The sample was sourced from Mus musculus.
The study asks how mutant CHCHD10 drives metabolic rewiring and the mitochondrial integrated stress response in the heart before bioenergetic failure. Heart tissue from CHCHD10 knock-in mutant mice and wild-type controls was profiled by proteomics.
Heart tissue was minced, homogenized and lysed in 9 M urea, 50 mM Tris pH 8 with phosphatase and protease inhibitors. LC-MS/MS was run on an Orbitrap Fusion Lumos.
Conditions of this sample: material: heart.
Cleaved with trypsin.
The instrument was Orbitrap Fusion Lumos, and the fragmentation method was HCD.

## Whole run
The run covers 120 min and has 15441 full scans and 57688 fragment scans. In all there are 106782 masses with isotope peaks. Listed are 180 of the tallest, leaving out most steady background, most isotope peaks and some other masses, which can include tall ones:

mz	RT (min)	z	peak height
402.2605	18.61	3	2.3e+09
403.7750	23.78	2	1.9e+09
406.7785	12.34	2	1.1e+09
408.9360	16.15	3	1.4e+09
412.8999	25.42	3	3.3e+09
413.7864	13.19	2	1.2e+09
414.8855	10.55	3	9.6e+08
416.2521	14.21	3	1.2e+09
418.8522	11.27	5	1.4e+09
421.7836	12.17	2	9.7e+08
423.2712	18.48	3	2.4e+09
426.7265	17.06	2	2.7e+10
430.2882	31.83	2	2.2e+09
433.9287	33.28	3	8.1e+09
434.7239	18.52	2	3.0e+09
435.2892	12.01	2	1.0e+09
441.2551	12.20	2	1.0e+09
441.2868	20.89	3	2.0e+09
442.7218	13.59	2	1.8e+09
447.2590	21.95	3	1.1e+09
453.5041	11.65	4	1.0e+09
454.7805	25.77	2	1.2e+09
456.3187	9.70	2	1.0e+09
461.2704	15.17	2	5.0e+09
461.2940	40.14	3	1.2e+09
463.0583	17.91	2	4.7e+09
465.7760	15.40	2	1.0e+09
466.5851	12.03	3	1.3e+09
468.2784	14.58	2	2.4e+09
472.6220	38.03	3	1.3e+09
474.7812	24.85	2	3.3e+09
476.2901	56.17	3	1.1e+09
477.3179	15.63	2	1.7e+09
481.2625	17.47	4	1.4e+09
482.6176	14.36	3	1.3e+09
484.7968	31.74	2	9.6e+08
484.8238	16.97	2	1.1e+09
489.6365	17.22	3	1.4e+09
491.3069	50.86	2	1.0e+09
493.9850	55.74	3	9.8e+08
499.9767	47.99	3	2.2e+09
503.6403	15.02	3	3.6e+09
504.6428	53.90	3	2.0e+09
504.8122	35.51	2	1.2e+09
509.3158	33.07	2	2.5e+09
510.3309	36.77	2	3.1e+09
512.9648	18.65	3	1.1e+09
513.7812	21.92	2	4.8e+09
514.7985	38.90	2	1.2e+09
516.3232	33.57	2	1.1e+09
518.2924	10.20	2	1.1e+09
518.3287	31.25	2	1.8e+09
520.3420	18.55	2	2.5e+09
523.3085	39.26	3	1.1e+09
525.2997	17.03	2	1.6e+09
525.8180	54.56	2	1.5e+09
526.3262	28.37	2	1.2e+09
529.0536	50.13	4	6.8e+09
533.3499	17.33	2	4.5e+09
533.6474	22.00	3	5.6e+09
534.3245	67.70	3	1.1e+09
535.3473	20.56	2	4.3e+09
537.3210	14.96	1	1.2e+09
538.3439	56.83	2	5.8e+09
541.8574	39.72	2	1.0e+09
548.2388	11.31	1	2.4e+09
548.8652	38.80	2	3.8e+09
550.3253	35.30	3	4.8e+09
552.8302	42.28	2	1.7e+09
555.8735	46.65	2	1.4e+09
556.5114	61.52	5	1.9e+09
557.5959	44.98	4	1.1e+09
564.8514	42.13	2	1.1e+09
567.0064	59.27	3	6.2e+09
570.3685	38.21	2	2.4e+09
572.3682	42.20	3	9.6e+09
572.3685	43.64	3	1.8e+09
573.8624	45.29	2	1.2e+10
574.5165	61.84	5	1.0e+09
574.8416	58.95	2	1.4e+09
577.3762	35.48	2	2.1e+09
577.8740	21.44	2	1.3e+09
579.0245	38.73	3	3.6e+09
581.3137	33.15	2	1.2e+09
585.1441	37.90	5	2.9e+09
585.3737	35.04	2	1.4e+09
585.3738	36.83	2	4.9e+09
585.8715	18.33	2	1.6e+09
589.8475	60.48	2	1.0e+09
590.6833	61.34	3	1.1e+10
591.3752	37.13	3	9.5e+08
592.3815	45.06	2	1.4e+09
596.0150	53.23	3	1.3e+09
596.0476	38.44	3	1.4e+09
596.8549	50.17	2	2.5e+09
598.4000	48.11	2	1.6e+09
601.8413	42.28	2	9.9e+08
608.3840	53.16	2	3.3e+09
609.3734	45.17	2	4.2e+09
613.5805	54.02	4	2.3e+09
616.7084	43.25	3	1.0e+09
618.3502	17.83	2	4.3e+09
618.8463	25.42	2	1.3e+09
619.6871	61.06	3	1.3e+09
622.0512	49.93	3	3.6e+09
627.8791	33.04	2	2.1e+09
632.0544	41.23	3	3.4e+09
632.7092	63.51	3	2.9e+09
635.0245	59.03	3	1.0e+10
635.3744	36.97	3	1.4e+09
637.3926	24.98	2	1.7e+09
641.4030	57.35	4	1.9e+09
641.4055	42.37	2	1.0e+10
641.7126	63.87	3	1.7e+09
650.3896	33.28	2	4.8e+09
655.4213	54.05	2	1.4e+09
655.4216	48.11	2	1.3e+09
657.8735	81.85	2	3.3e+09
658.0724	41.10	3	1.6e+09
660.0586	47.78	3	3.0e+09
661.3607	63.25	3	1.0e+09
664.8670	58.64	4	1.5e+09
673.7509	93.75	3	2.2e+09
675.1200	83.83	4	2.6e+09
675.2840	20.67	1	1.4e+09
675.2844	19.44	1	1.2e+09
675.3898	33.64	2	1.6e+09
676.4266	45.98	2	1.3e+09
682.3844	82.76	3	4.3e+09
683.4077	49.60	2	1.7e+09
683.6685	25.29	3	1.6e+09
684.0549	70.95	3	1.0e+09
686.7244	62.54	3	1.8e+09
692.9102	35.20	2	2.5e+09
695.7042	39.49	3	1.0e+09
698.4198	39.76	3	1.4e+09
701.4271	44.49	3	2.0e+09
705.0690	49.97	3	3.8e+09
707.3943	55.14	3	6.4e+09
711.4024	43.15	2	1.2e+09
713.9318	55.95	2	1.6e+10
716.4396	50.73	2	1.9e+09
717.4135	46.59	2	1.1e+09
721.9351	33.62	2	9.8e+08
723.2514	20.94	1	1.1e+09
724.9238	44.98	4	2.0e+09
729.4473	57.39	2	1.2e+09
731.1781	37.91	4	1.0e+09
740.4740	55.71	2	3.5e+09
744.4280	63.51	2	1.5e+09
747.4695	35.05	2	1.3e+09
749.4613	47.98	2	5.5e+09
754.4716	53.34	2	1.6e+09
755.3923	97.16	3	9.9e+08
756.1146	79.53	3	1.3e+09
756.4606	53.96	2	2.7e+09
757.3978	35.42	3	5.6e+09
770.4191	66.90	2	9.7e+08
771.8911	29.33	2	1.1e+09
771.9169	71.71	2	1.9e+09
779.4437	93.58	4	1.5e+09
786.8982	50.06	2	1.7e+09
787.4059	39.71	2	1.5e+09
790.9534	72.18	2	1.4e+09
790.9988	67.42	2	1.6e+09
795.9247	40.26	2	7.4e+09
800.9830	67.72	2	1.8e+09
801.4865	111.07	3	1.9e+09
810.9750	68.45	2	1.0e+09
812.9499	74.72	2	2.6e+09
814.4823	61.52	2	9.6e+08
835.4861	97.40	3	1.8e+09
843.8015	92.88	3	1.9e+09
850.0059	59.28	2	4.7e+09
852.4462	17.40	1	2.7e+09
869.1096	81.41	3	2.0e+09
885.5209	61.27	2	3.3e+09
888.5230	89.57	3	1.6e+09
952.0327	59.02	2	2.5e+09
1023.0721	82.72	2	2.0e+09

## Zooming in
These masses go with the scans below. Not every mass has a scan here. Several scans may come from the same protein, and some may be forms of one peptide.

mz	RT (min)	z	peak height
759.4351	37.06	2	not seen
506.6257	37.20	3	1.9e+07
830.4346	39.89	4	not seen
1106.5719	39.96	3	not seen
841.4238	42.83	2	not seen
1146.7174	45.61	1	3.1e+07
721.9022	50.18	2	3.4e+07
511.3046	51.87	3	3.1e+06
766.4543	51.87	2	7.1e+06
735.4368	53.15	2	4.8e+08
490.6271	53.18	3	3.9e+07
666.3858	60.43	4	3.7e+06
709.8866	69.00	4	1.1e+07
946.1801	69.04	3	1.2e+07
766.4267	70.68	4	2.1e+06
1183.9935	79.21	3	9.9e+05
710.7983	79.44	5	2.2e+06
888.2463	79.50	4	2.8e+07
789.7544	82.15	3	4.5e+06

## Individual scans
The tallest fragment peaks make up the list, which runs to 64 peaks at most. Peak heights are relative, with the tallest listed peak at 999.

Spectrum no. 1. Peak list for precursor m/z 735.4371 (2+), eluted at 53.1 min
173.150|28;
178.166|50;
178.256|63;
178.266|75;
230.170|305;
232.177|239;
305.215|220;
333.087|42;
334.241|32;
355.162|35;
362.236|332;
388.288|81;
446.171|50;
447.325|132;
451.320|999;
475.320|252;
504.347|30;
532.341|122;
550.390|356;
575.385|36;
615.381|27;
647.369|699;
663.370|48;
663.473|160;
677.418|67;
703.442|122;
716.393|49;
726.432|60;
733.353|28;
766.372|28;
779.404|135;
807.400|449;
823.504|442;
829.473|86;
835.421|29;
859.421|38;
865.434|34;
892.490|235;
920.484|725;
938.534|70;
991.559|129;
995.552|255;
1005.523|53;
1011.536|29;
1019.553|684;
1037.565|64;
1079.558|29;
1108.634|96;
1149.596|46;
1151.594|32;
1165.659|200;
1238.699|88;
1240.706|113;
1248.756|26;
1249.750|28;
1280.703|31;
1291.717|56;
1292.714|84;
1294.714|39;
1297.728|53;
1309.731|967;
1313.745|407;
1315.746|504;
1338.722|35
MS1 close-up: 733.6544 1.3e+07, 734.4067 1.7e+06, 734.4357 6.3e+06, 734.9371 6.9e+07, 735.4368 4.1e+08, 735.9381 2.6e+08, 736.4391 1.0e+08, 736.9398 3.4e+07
What it could be:
1. [+304.2071]-GLGDC[+57.0215]LVK[+304.2071] (0.99)
Protein: ADP/ATP translocase 2 (Slc25a5, P51881)
Interpreted peaks: 305.215 [whole tag], 333.087 [int. GDC[+57.0215]], 334.241 [a1], 362.236 [b1], 446.171 [int. LGDC[+57.0215]], 447.325 [a2], 451.320 [y1], 475.320 [b2], 504.347 [a3], 532.341 [b3], 550.390 [y2], 647.369 [b4], 663.473 [y3], 726.432 [p-H2O++], 779.404 [a5], 807.400 [b5], 823.504 [y4], 892.490 [a6], 920.484 [b6], 938.534 [y5], 991.559 [a7], 995.552 [y6], 1019.553 [b7], 1108.634 [y7]

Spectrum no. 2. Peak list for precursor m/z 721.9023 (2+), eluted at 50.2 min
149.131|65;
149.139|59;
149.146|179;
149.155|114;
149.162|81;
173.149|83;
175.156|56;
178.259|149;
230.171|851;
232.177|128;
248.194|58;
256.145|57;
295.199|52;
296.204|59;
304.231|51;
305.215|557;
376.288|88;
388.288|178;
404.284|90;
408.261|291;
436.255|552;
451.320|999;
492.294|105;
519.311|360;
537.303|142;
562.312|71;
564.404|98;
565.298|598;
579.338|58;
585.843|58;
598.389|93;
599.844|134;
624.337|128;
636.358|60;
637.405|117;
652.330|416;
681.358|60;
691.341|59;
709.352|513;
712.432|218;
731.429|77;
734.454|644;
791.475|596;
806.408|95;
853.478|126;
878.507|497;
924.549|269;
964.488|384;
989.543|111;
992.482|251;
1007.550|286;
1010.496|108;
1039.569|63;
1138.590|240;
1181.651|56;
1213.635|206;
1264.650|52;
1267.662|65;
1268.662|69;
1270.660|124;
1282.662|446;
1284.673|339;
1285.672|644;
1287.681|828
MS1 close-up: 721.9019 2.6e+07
What it could be:
1. [+304.2071]-MESGPWK[+304.2071] (0.99)
Protein: Small ribosomal subunit protein mS39 (Ptcd3, Q14C51)
Interpreted peaks: 305.215 [whole tag], 408.261 [a1], 436.255 [b1], 451.320 [y1], 537.303 [a2], 565.298 [b2], 624.337 [a3], 637.405 [y2], 652.330 [b3], 681.358 [a4], 691.341 [b4-H2O], 709.352 [b4], 734.454 [y3], 791.475 [y4], 806.408 [b5], 878.507 [y5], 964.488 [a6], 989.543 [y6-H2O], 992.482 [b6], 1007.550 [y6]

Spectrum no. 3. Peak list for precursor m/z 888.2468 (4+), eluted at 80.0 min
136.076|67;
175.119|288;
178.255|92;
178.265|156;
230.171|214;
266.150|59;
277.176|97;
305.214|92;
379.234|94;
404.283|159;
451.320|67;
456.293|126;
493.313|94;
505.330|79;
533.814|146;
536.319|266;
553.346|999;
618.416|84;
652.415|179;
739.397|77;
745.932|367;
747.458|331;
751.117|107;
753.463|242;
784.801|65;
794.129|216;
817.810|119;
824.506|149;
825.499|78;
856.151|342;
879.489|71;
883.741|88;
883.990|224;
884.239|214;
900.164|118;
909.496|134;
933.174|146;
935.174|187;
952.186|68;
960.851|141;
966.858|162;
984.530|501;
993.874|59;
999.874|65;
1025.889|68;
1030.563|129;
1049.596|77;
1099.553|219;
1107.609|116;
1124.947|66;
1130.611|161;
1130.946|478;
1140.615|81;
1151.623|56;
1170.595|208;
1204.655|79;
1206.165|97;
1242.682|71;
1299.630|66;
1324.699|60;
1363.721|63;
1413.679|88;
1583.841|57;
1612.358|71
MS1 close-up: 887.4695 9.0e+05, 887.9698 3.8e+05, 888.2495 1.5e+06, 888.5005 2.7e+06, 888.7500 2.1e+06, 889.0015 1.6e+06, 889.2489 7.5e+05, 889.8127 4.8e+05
What it could be:
1. [+304.2071]-VTLEYRPVIDK[+304.2071]TLNEADC[+57.0215]ATVPPAIR (0.99)
Protein: Succinate dehydrogenase [ubiquinone] flavoprotein subunit, mitochondrial (Sdha, Q8K2B3)
Interpreted peaks: 136.076 [imm. Y], 175.119 [y1], 266.150 [int. PPA], 277.176 [y5++], 305.214 [whole tag], 379.234 [int. PPAI], 404.283 [b1], 456.293 [y4], 505.330 [b2], 533.814 [b6++], 536.319 [y5-NH3], 553.346 [y5], 618.416 [b3], 652.415 [y6], 745.932 [b10++], 747.458 [b4], 751.117 [b14+++], 753.463 [y7], 794.129 [b15+++], 817.810 [b16+++], 824.506 [y8], 856.151 [b17+++], 883.741 [p-H2O++++], 883.990 [p-NH3++++], 884.239 [p-NH3++++ 13C], 909.496 [b18+++], 933.174 [b19+++], 935.174 [y22+++], 966.858 [b20+++], 984.530 [y9], 999.874 [b21+++], 1030.563 [y16++], 1049.596 [b6-NH3], 1099.553 [y10], 1170.595 [y11], 1242.682 [y20++], 1299.630 [y12], 1413.679 [y13]

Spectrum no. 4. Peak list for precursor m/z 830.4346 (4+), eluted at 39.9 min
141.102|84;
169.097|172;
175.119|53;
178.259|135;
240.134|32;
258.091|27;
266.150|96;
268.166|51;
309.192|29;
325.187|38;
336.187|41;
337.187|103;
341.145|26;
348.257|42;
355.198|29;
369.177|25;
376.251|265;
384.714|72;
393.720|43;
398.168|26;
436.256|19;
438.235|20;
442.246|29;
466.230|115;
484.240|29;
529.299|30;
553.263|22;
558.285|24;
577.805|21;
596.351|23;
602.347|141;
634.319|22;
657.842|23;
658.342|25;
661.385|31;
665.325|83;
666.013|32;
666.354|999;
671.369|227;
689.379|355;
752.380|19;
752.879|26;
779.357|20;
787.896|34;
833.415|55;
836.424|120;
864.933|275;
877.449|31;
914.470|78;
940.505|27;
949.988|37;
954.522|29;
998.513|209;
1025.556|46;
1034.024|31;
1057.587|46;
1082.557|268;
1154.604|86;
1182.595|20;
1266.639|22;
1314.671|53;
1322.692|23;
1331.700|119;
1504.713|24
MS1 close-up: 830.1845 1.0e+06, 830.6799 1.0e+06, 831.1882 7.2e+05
What it could be:
1. [+304.2071]-APESPPAAEPAPAVGPAGDPC[+57.0215]PPRQPQPVR selected as M+1 (0.99)
Protein: Polymerase (RNA) II (DNA directed) polypeptide M (Polr2m, A0A3B2WBC6)
Interpreted peaks: 141.102 [int. PA-CO], 169.097 [int. PA], 175.119 [y1], 240.134 [int. PAA], 258.091 [int. PC[+57.0215]], 266.150 [int. PPA], 268.166 [int. PAV], 325.187 [int. QPV], 337.187 [int. PPAA], 341.145 [int. PAGD], 348.257 [a1], 369.177 [int. PAAE], 376.251 [b1], 436.256 [int. PAPAV], 466.230 [int. PPAAE], 529.299 [y9-NH3++], 596.351 [y5], 602.347 [b3], 657.842 [y11-NH3++], 658.342 [y11-NH3++ 13C], 661.385 [a4], 666.013 [y19+++], 666.354 [y11++], 671.369 [b4-H2O], 689.379 [b4], 752.380 [y13++], 752.879 [y13++ 13C], 787.896 [y14++], 836.424 [y15++], 864.933 [y16++], 914.470 [y17++], 949.988 [y18++], 954.522 [b7], 998.513 [y19++], 1025.556 [b8], 1034.024 [y20++], 1057.587 [y9-NH3], 1082.557 [y21++], 1154.604 [b9], 1182.595 [y23++], 1266.639 [y25++], 1314.671 [y11-NH3], 1322.692 [b11], 1331.700 [y11]

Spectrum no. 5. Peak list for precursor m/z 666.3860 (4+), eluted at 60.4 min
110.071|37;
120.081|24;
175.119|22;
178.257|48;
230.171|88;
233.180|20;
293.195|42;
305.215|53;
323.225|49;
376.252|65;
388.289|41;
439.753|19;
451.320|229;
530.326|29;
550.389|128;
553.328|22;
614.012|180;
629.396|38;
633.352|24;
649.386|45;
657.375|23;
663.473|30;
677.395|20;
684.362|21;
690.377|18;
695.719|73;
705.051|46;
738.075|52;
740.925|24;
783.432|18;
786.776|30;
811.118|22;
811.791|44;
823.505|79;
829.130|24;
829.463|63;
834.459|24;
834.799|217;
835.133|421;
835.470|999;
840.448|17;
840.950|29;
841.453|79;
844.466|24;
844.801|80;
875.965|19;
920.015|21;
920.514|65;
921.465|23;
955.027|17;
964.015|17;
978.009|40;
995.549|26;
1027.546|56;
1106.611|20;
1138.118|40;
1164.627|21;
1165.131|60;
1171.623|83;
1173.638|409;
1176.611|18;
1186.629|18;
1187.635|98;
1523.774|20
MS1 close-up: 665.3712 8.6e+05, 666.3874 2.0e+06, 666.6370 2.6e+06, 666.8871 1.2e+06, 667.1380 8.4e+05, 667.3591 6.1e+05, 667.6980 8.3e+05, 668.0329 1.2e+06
Against scan 1, the neutral mass is about 1192.66 Da heavier. Shared peaks include scan 1's y1, y2, y3, y4 and y6.
What it could be:
1. [+304.2071]-AGAEREFK[+304.2071]GLGDC[+57.0215]LVK[+304.2071] (0.90)
Protein: ADP/ATP translocase 2 (Slc25a5, P51881)
Interpreted peaks: 120.081 [imm. F], 305.215 [whole tag], 376.252 [b1], 451.320 [y1], 550.389 [y2], 614.012 [b12+++], 633.352 [b4], 663.473 [y3], 677.395 [y12+++], 705.051 [b14+++], 738.075 [b15+++], 740.925 [b8-NH3++], 823.505 [y4], 920.514 [b12++], 995.549 [y6], 1106.611 [b15++]

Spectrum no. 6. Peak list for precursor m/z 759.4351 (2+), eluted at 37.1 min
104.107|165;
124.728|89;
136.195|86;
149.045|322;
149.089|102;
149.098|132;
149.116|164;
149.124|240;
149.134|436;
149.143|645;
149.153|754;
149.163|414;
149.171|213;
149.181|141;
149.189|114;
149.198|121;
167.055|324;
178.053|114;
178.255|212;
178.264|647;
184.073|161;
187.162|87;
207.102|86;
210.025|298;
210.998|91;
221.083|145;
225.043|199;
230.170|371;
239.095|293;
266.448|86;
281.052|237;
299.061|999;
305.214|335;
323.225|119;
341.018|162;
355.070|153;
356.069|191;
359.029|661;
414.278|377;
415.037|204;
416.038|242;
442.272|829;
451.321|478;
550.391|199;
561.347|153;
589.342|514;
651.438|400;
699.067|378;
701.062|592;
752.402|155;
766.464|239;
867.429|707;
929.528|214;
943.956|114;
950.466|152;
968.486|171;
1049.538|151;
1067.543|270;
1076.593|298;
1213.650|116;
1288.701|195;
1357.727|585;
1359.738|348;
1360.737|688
What it could be:
1. [+304.2071]-HFYDTVK[+304.2071] (0.99)
Protein: Succinate dehydrogenase [ubiquinone] flavoprotein subunit, mitochondrial (Sdha, Q8K2B3)
Interpreted peaks: 305.214 [whole tag], 414.278 [a1], 442.272 [b1], 451.321 [y1], 550.391 [y2], 561.347 [a2], 589.342 [b2], 651.438 [y3], 752.402 [b3], 766.464 [y4], 867.429 [b4], 929.528 [y5], 950.466 [b5-H2O], 968.486 [b5], 1049.538 [b6-H2O], 1067.543 [b6], 1076.593 [y6]

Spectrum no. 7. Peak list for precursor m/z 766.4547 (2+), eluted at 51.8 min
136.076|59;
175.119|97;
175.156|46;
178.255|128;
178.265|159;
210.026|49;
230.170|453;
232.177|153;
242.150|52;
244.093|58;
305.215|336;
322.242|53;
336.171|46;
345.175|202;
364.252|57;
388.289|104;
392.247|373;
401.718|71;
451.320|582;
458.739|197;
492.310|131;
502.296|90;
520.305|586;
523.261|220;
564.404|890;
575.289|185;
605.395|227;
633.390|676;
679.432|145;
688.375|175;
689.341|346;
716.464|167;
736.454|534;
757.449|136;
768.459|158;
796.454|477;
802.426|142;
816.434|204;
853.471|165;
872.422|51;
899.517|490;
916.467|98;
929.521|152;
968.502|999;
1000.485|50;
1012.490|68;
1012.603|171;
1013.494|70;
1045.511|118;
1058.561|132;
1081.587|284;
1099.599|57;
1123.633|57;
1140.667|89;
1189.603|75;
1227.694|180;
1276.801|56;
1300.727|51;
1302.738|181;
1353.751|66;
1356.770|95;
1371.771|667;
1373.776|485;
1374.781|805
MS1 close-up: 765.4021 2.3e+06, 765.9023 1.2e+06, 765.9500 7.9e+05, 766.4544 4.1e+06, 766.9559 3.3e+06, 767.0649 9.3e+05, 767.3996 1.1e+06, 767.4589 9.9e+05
What it could be:
1. [+304.2071]-SQLYGDLK[+304.2071] (0.99)
Protein: Succinate dehydrogenase [ubiquinone] flavoprotein subunit, mitochondrial (Sdha, Q8K2B3)
Interpreted peaks: 136.076 [imm. Y], 242.150 [int. QL], 305.215 [whole tag], 364.252 [a1], 392.247 [b1], 451.320 [y1], 492.310 [a2], 502.296 [b2-H2O], 520.305 [b2], 564.404 [y2], 605.395 [a3], 633.390 [b3], 679.432 [y3], 736.454 [y4], 757.449 [p-H2O++], 768.459 [a4], 796.454 [b4], 853.471 [b5], 899.517 [y5], 968.502 [b6], 1012.603 [y6], 1081.587 [b7], 1123.633 [y7-NH3], 1140.667 [y7]

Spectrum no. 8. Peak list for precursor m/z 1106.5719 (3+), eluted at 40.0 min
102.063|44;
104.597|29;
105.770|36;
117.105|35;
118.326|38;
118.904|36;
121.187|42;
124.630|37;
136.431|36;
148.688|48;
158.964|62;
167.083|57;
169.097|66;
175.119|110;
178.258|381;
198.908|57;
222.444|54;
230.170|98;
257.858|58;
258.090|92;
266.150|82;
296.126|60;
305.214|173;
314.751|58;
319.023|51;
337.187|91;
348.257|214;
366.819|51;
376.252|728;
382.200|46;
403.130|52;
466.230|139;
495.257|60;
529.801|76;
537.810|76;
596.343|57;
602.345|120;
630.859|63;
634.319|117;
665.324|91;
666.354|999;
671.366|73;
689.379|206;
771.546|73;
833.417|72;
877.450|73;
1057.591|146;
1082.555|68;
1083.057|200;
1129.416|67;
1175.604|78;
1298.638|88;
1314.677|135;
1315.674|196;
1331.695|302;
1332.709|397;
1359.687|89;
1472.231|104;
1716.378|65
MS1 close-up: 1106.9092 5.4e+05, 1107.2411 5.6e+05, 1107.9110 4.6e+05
What it could be:
1. [+304.2071]-APESPPAAEPAPAVGPAGDPC[+57.0215]PPRQPQPVR (0.90)
Protein: Polymerase (RNA) II (DNA directed) polypeptide M (Polr2m, A0A3B2WBC6)
Interpreted peaks: 169.097 [int. PA], 175.119 [y1], 258.090 [int. PC[+57.0215]], 266.150 [int. PPA], 305.214 [whole tag], 337.187 [int. PPAA], 348.257 [a1], 376.252 [b1], 466.230 [int. PPAAE], 537.810 [y9++], 596.343 [y5], 602.345 [b3], 666.354 [y11++], 671.366 [b4-H2O], 689.379 [b4], 1057.591 [y9-NH3], 1082.555 [y21++], 1314.677 [y11-NH3], 1315.674 [y11-NH3 13C], 1331.695 [y11], 1332.709 [y11 13C]

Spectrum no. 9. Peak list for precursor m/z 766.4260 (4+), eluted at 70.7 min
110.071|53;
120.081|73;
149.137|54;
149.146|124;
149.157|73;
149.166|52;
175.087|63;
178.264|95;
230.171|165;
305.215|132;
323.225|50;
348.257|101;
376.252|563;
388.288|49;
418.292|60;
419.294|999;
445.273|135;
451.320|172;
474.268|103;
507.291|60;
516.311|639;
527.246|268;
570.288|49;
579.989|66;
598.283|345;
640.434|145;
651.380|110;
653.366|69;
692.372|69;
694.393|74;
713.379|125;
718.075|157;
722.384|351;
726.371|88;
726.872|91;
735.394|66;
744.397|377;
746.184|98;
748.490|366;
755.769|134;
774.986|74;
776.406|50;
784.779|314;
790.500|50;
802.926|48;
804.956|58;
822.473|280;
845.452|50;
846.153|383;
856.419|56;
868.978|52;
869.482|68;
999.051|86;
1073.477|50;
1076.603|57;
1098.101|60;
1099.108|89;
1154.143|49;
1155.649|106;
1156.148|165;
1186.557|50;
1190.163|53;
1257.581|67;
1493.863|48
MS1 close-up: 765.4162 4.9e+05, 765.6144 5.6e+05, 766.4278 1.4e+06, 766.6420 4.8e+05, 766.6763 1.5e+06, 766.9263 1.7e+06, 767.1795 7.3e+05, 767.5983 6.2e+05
What it could be:
1. [+304.2071]-AC[+47.9847]ALSIAESC[+57.0215]RPGDK[+304.2071]VPSIK[+304.2071] (0.90)
Protein: Succinate dehydrogenase [ubiquinone] flavoprotein subunit, mitochondrial (Sdha, Q8K2B3)
Interpreted peaks: 305.215 [whole tag], 348.257 [a1], 376.252 [b1], 451.320 [y1], 527.246 [b2], 570.288 [a3], 598.283 [b3], 640.434 [y6++], 651.380 [y12+++], 694.393 [y13+++], 718.075 [y14+++], 748.490 [y4], 755.769 [y15+++], 774.986 [y9++], 784.779 [y16+++], 822.473 [y17+++], 846.153 [y18+++], 1076.603 [y14++]

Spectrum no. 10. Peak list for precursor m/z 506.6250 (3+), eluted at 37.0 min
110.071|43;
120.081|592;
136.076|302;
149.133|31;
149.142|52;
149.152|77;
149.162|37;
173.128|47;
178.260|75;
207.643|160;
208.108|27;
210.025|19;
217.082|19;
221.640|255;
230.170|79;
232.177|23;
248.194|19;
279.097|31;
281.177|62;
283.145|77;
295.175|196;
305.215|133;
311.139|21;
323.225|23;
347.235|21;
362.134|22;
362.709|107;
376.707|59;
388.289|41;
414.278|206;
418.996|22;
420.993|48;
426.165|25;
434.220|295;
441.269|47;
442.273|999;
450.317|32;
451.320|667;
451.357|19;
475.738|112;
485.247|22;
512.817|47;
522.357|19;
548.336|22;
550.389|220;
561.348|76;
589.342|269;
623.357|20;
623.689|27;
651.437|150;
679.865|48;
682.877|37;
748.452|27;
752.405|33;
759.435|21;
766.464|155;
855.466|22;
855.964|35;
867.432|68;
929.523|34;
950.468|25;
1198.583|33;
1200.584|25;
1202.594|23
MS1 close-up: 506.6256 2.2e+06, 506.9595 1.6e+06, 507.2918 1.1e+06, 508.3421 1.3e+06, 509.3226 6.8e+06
The same neutral mass as scan 6, at another charge and at about the same time. The peaks in common include that scan's b2, b3, b4, y1, y2, y3, y4 and y5.
What it could be:
1. [+304.2071]-HFYDTVK[+304.2071] (0.99)
Protein: Succinate dehydrogenase [ubiquinone] flavoprotein subunit, mitochondrial (Sdha, Q8K2B3)
Interpreted peaks: 110.071 [imm. H], 120.081 [imm. F], 136.076 [imm. Y], 217.082 [int. DT], 221.640 [b1++], 279.097 [int. YD], 283.145 [int. FY-CO], 295.175 [b2++], 305.215 [whole tag], 311.139 [int. FY], 376.707 [b3++], 414.278 [a1], 426.165 [int. FYD], 434.220 [b4++], 442.273 [b1], 451.320 [y1], 475.738 [b5-H2O++], 550.389 [y2], 561.348 [a2], 589.342 [b2], 651.437 [y3], 748.452 [y4-H2O], 752.405 [b3], 759.435 [p++], 766.464 [y4], 867.432 [b4], 929.523 [y5], 950.468 [b5-H2O]

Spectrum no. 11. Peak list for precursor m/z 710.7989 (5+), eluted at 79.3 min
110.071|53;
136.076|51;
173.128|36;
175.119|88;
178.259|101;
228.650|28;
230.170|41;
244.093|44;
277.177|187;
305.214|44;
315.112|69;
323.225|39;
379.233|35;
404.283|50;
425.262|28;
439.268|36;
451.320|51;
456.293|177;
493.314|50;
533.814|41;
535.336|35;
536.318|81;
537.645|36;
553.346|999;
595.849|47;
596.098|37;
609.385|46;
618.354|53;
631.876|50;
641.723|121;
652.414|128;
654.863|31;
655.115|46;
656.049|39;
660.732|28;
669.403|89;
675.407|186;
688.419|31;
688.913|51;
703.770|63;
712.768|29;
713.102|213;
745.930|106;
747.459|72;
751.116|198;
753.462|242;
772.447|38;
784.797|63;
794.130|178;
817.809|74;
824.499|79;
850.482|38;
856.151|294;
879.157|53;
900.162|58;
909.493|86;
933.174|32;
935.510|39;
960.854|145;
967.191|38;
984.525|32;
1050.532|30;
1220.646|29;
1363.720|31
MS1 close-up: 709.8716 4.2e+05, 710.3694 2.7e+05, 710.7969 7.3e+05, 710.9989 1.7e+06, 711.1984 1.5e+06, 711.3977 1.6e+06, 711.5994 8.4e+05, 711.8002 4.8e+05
Same neutral mass as scan 3, in a different charge state. The peaks in common include that scan's y1, y4, y5, y5++, y6, y7, y8 and y9.
What it could be:
1. [+304.2071]-VTLEYRPVIDK[+304.2071]TLNEADC[+57.0215]ATVPPAIR (0.99)
Protein: Succinate dehydrogenase [ubiquinone] flavoprotein subunit, mitochondrial (Sdha, Q8K2B3)
Interpreted peaks: 136.076 [imm. Y], 175.119 [y1], 228.650 [y4++], 244.093 [int. NE], 277.177 [y5++], 305.214 [whole tag], 379.233 [int. PPAI], 404.283 [b1], 439.268 [y4-NH3], 456.293 [y4], 533.814 [b6++], 536.318 [y5-NH3], 553.346 [y5], 631.876 [b8++], 641.723 [b11+++], 652.414 [y6], 675.407 [b12+++], 688.419 [b9++], 713.102 [b13+++], 745.930 [b10++], 747.459 [b4], 751.116 [b14+++], 753.462 [y7], 794.130 [b15+++], 817.809 [b16+++], 824.499 [y8], 856.151 [b17+++], 909.493 [b18+++], 933.174 [b19+++], 984.525 [y9]

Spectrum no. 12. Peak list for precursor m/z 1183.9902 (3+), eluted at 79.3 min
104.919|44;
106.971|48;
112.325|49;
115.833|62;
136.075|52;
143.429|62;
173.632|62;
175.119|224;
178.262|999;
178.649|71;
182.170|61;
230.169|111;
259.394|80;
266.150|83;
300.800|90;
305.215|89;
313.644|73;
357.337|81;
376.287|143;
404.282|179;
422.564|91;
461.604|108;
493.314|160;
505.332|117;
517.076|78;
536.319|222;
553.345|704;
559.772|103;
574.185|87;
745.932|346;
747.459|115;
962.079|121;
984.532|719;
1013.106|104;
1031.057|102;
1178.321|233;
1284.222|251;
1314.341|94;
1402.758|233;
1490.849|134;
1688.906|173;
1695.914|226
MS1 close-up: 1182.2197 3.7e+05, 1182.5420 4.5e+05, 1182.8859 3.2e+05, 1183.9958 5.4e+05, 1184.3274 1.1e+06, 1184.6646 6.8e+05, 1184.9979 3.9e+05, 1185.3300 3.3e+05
The same neutral mass as scan 3, in a different charge state. Shared peaks include that scan's b1, b2, b4, b10++, y1, y5 and y9.
What it could be:
1. [+304.2071]-VTLEYRPVIDK[+304.2071]TLNEADC[+57.0215]ATVPPAIR (0.90)
Protein: Succinate dehydrogenase [ubiquinone] flavoprotein subunit, mitochondrial (Sdha, Q8K2B3)
Interpreted peaks: 136.075 [imm. Y], 175.119 [y1], 266.150 [int. PPA], 305.215 [whole tag], 376.287 [a1], 404.282 [b1], 505.332 [b2], 536.319 [y5-NH3], 553.345 [y5], 745.932 [b10++], 747.459 [b4], 962.079 [b11++], 984.532 [y9], 1178.321 [p-NH3+++], 1490.849 [b10]

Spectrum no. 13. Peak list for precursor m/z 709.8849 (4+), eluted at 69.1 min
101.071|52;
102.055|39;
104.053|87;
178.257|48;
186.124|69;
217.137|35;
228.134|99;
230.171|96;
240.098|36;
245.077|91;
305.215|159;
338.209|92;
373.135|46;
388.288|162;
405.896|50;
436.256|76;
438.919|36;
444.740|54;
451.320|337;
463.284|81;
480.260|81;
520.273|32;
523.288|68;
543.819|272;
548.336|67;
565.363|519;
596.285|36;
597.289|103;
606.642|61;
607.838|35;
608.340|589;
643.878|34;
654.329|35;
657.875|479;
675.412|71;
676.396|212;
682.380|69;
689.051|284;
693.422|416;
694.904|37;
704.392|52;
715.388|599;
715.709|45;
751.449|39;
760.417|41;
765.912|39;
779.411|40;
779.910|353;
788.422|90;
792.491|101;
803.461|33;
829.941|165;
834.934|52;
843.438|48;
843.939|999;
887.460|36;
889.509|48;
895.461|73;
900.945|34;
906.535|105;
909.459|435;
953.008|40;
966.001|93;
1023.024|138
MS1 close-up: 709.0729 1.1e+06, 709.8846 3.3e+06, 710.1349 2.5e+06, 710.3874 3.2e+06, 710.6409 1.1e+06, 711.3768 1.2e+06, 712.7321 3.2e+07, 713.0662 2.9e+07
What it could be:
1. [+304.2071]-MSMK[+304.2071]EVDEQMLNVQNK[+304.2071] (0.99)
Protein: Tubulin beta-2A chain (Tubb2a, Q7TMM9) (or a close relative)
Interpreted peaks: 101.071 [imm. Q], 102.055 [imm. E], 104.053 [imm. M], 228.134 [int. LN], 245.077 [int. DE], 305.215 [whole tag], 373.135 [int. DEQ], 436.256 [b1], 451.320 [y1], 523.288 [b2], 543.819 [b4++], 548.336 [y2-NH3], 565.363 [y2], 608.340 [b5++], 654.329 [b3], 657.875 [b6++], 675.412 [y3-H2O], 676.396 [y3-NH3], 693.422 [y3], 715.388 [b7++], 779.910 [b8++], 792.491 [y4], 834.934 [b9-H2O++], 843.939 [b9++], 889.509 [y5-NH3], 900.945 [b10-NH3++], 906.535 [y5], 909.459 [b10++], 966.001 [b11++], 1023.024 [b12++]

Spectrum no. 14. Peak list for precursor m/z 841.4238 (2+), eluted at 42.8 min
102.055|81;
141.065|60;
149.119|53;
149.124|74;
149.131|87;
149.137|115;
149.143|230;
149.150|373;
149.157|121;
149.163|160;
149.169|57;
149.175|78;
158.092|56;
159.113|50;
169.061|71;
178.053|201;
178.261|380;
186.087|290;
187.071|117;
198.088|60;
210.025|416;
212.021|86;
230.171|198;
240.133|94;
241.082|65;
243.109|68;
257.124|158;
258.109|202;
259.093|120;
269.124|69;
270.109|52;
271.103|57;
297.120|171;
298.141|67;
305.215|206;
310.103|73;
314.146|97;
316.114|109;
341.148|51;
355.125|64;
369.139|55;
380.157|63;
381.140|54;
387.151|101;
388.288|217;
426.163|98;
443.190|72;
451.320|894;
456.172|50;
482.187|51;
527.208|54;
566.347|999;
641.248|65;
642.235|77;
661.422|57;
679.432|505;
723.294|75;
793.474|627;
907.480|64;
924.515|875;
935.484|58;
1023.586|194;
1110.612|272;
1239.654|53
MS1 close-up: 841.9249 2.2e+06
What it could be:
1. ANAGEESVMNLDK[+304.2071] (0.99)
Protein: Succinate dehydrogenase [ubiquinone] flavoprotein subunit, mitochondrial (Sdha, Q8K2B3)
Interpreted peaks: 102.055 [imm. E], 158.092 [a2], 169.061 [b2-NH3], 186.087 [b2], 187.071 [int. GE], 241.082 [int. EE-H2O], 243.109 [int. NAG], 257.124 [b3], 258.109 [int. AGE], 259.093 [int. EE], 297.120 [b4-NH3], 305.215 [whole tag], 314.146 [b4], 316.114 [int. GEE], 387.151 [int. AGEE], 426.163 [b5-NH3], 443.190 [b5], 451.320 [y1], 566.347 [y2], 641.248 [b7-H2O], 642.235 [b7-NH3], 661.422 [y3-H2O], 679.432 [y3], 793.474 [y4], 907.480 [y5-NH3], 924.515 [y5], 1023.586 [y6], 1110.612 [y7], 1239.654 [y8]

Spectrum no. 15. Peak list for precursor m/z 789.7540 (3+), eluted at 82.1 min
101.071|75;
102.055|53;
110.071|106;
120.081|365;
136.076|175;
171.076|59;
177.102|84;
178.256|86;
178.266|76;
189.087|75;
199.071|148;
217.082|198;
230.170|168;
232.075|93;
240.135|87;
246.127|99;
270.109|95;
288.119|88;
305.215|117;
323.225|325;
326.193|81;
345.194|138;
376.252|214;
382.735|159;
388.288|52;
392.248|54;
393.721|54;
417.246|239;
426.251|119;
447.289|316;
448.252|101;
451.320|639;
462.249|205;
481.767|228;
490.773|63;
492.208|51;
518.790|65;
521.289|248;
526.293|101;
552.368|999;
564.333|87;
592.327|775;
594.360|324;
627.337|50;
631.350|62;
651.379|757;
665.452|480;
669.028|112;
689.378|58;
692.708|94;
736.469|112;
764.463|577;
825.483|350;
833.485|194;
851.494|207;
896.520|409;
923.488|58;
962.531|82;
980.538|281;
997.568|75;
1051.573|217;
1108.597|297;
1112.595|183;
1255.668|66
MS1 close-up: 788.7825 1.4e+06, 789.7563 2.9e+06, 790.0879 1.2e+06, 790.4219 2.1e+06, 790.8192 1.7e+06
What it could be:
1. [+304.2071]-AAFGLSEAGFN[+0.9840]TAC[+57.0215]LTK[+304.2071] (0.98)
Protein: Succinate dehydrogenase [ubiquinone] flavoprotein subunit, mitochondrial (Sdha, Q8K2B3)
Interpreted peaks: 102.055 [imm. E], 120.081 [imm. F], 189.087 [int. SE-CO], 199.071 [int. SE-H2O], 217.082 [int. SE], 232.075 [int. AC[+57.0215]], 270.109 [int. SEA-H2O], 288.119 [int. SEA], 305.215 [whole tag], 376.252 [b1], 447.289 [b2], 451.320 [y1], 490.773 [y6-NH3++], 552.368 [y2], 594.360 [b3], 651.379 [b4], 665.452 [y3], 736.469 [a5], 764.463 [b5], 825.483 [y4], 833.485 [b6-H2O], 851.494 [b6], 896.520 [y5], 962.531 [b7-H2O], 980.538 [b7], 997.568 [y6], 1051.573 [b8], 1108.597 [b9], 1112.595 [y7], 1255.668 [b10]

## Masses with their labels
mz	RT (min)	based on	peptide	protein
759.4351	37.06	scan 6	[+304.2071]-HFYDTVK[+304.2071]	Sdha
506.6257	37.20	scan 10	[+304.2071]-HFYDTVK[+304.2071]	Sdha
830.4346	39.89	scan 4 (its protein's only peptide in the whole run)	[+304.2071]-APESPPAAEPAPAVGPAGDPC[+57.0215]PPRQPQPVR selected as M+1	Polr2m (rests on one peptide)
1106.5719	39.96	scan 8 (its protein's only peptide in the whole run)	[+304.2071]-APESPPAAEPAPAVGPAGDPC[+57.0215]PPRQPQPVR	Polr2m (rests on one peptide)
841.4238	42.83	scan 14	ANAGEESVMNLDK[+304.2071]	Sdha
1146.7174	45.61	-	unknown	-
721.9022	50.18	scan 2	[+304.2071]-MESGPWK[+304.2071]	Ptcd3
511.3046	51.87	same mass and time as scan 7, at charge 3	[+304.2071]-SQLYGDLK[+304.2071]	Sdha
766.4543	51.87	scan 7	[+304.2071]-SQLYGDLK[+304.2071]	Sdha
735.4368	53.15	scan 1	[+304.2071]-GLGDC[+57.0215]LVK[+304.2071]	Slc25a5
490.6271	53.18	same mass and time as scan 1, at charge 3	[+304.2071]-GLGDC[+57.0215]LVK[+304.2071]	Slc25a5
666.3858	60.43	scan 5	[+304.2071]-AGAEREFK[+304.2071]GLGDC[+57.0215]LVK[+304.2071]	Slc25a5
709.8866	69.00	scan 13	[+304.2071]-MSMK[+304.2071]EVDEQMLNVQNK[+304.2071]	Tubb2a (or a close relative)
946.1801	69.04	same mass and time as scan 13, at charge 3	[+304.2071]-MSMK[+304.2071]EVDEQMLNVQNK[+304.2071]	Tubb2a (or a close relative)
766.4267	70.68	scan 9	[+304.2071]-AC[+47.9847]ALSIAESC[+57.0215]RPGDK[+304.2071]VPSIK[+304.2071]	Sdha
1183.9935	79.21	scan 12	[+304.2071]-VTLEYRPVIDK[+304.2071]TLNEADC[+57.0215]ATVPPAIR	Sdha
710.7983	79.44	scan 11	[+304.2071]-VTLEYRPVIDK[+304.2071]TLNEADC[+57.0215]ATVPPAIR	Sdha
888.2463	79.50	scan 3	[+304.2071]-VTLEYRPVIDK[+304.2071]TLNEADC[+57.0215]ATVPPAIR	Sdha
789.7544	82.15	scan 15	[+304.2071]-AAFGLSEAGFN[+0.9840]TAC[+57.0215]LTK[+304.2071]	Sdha

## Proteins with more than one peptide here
- Scans 1 and 5: 2 peptides of ADP/ATP translocase 2 (Slc25a5, P51881). These scans cover residues 148-163 of its 298 residues.
- Scans 3, 6, 7, 9, 10, 11, 12, 14 and 15: 6 peptides of Succinate dehydrogenase [ubiquinone] flavoprotein subunit, mitochondrial (Sdha, Q8K2B3). These scans cover residues 76-92, 122-128, 466-498, 540-547 and 637-662 of its 664 residues.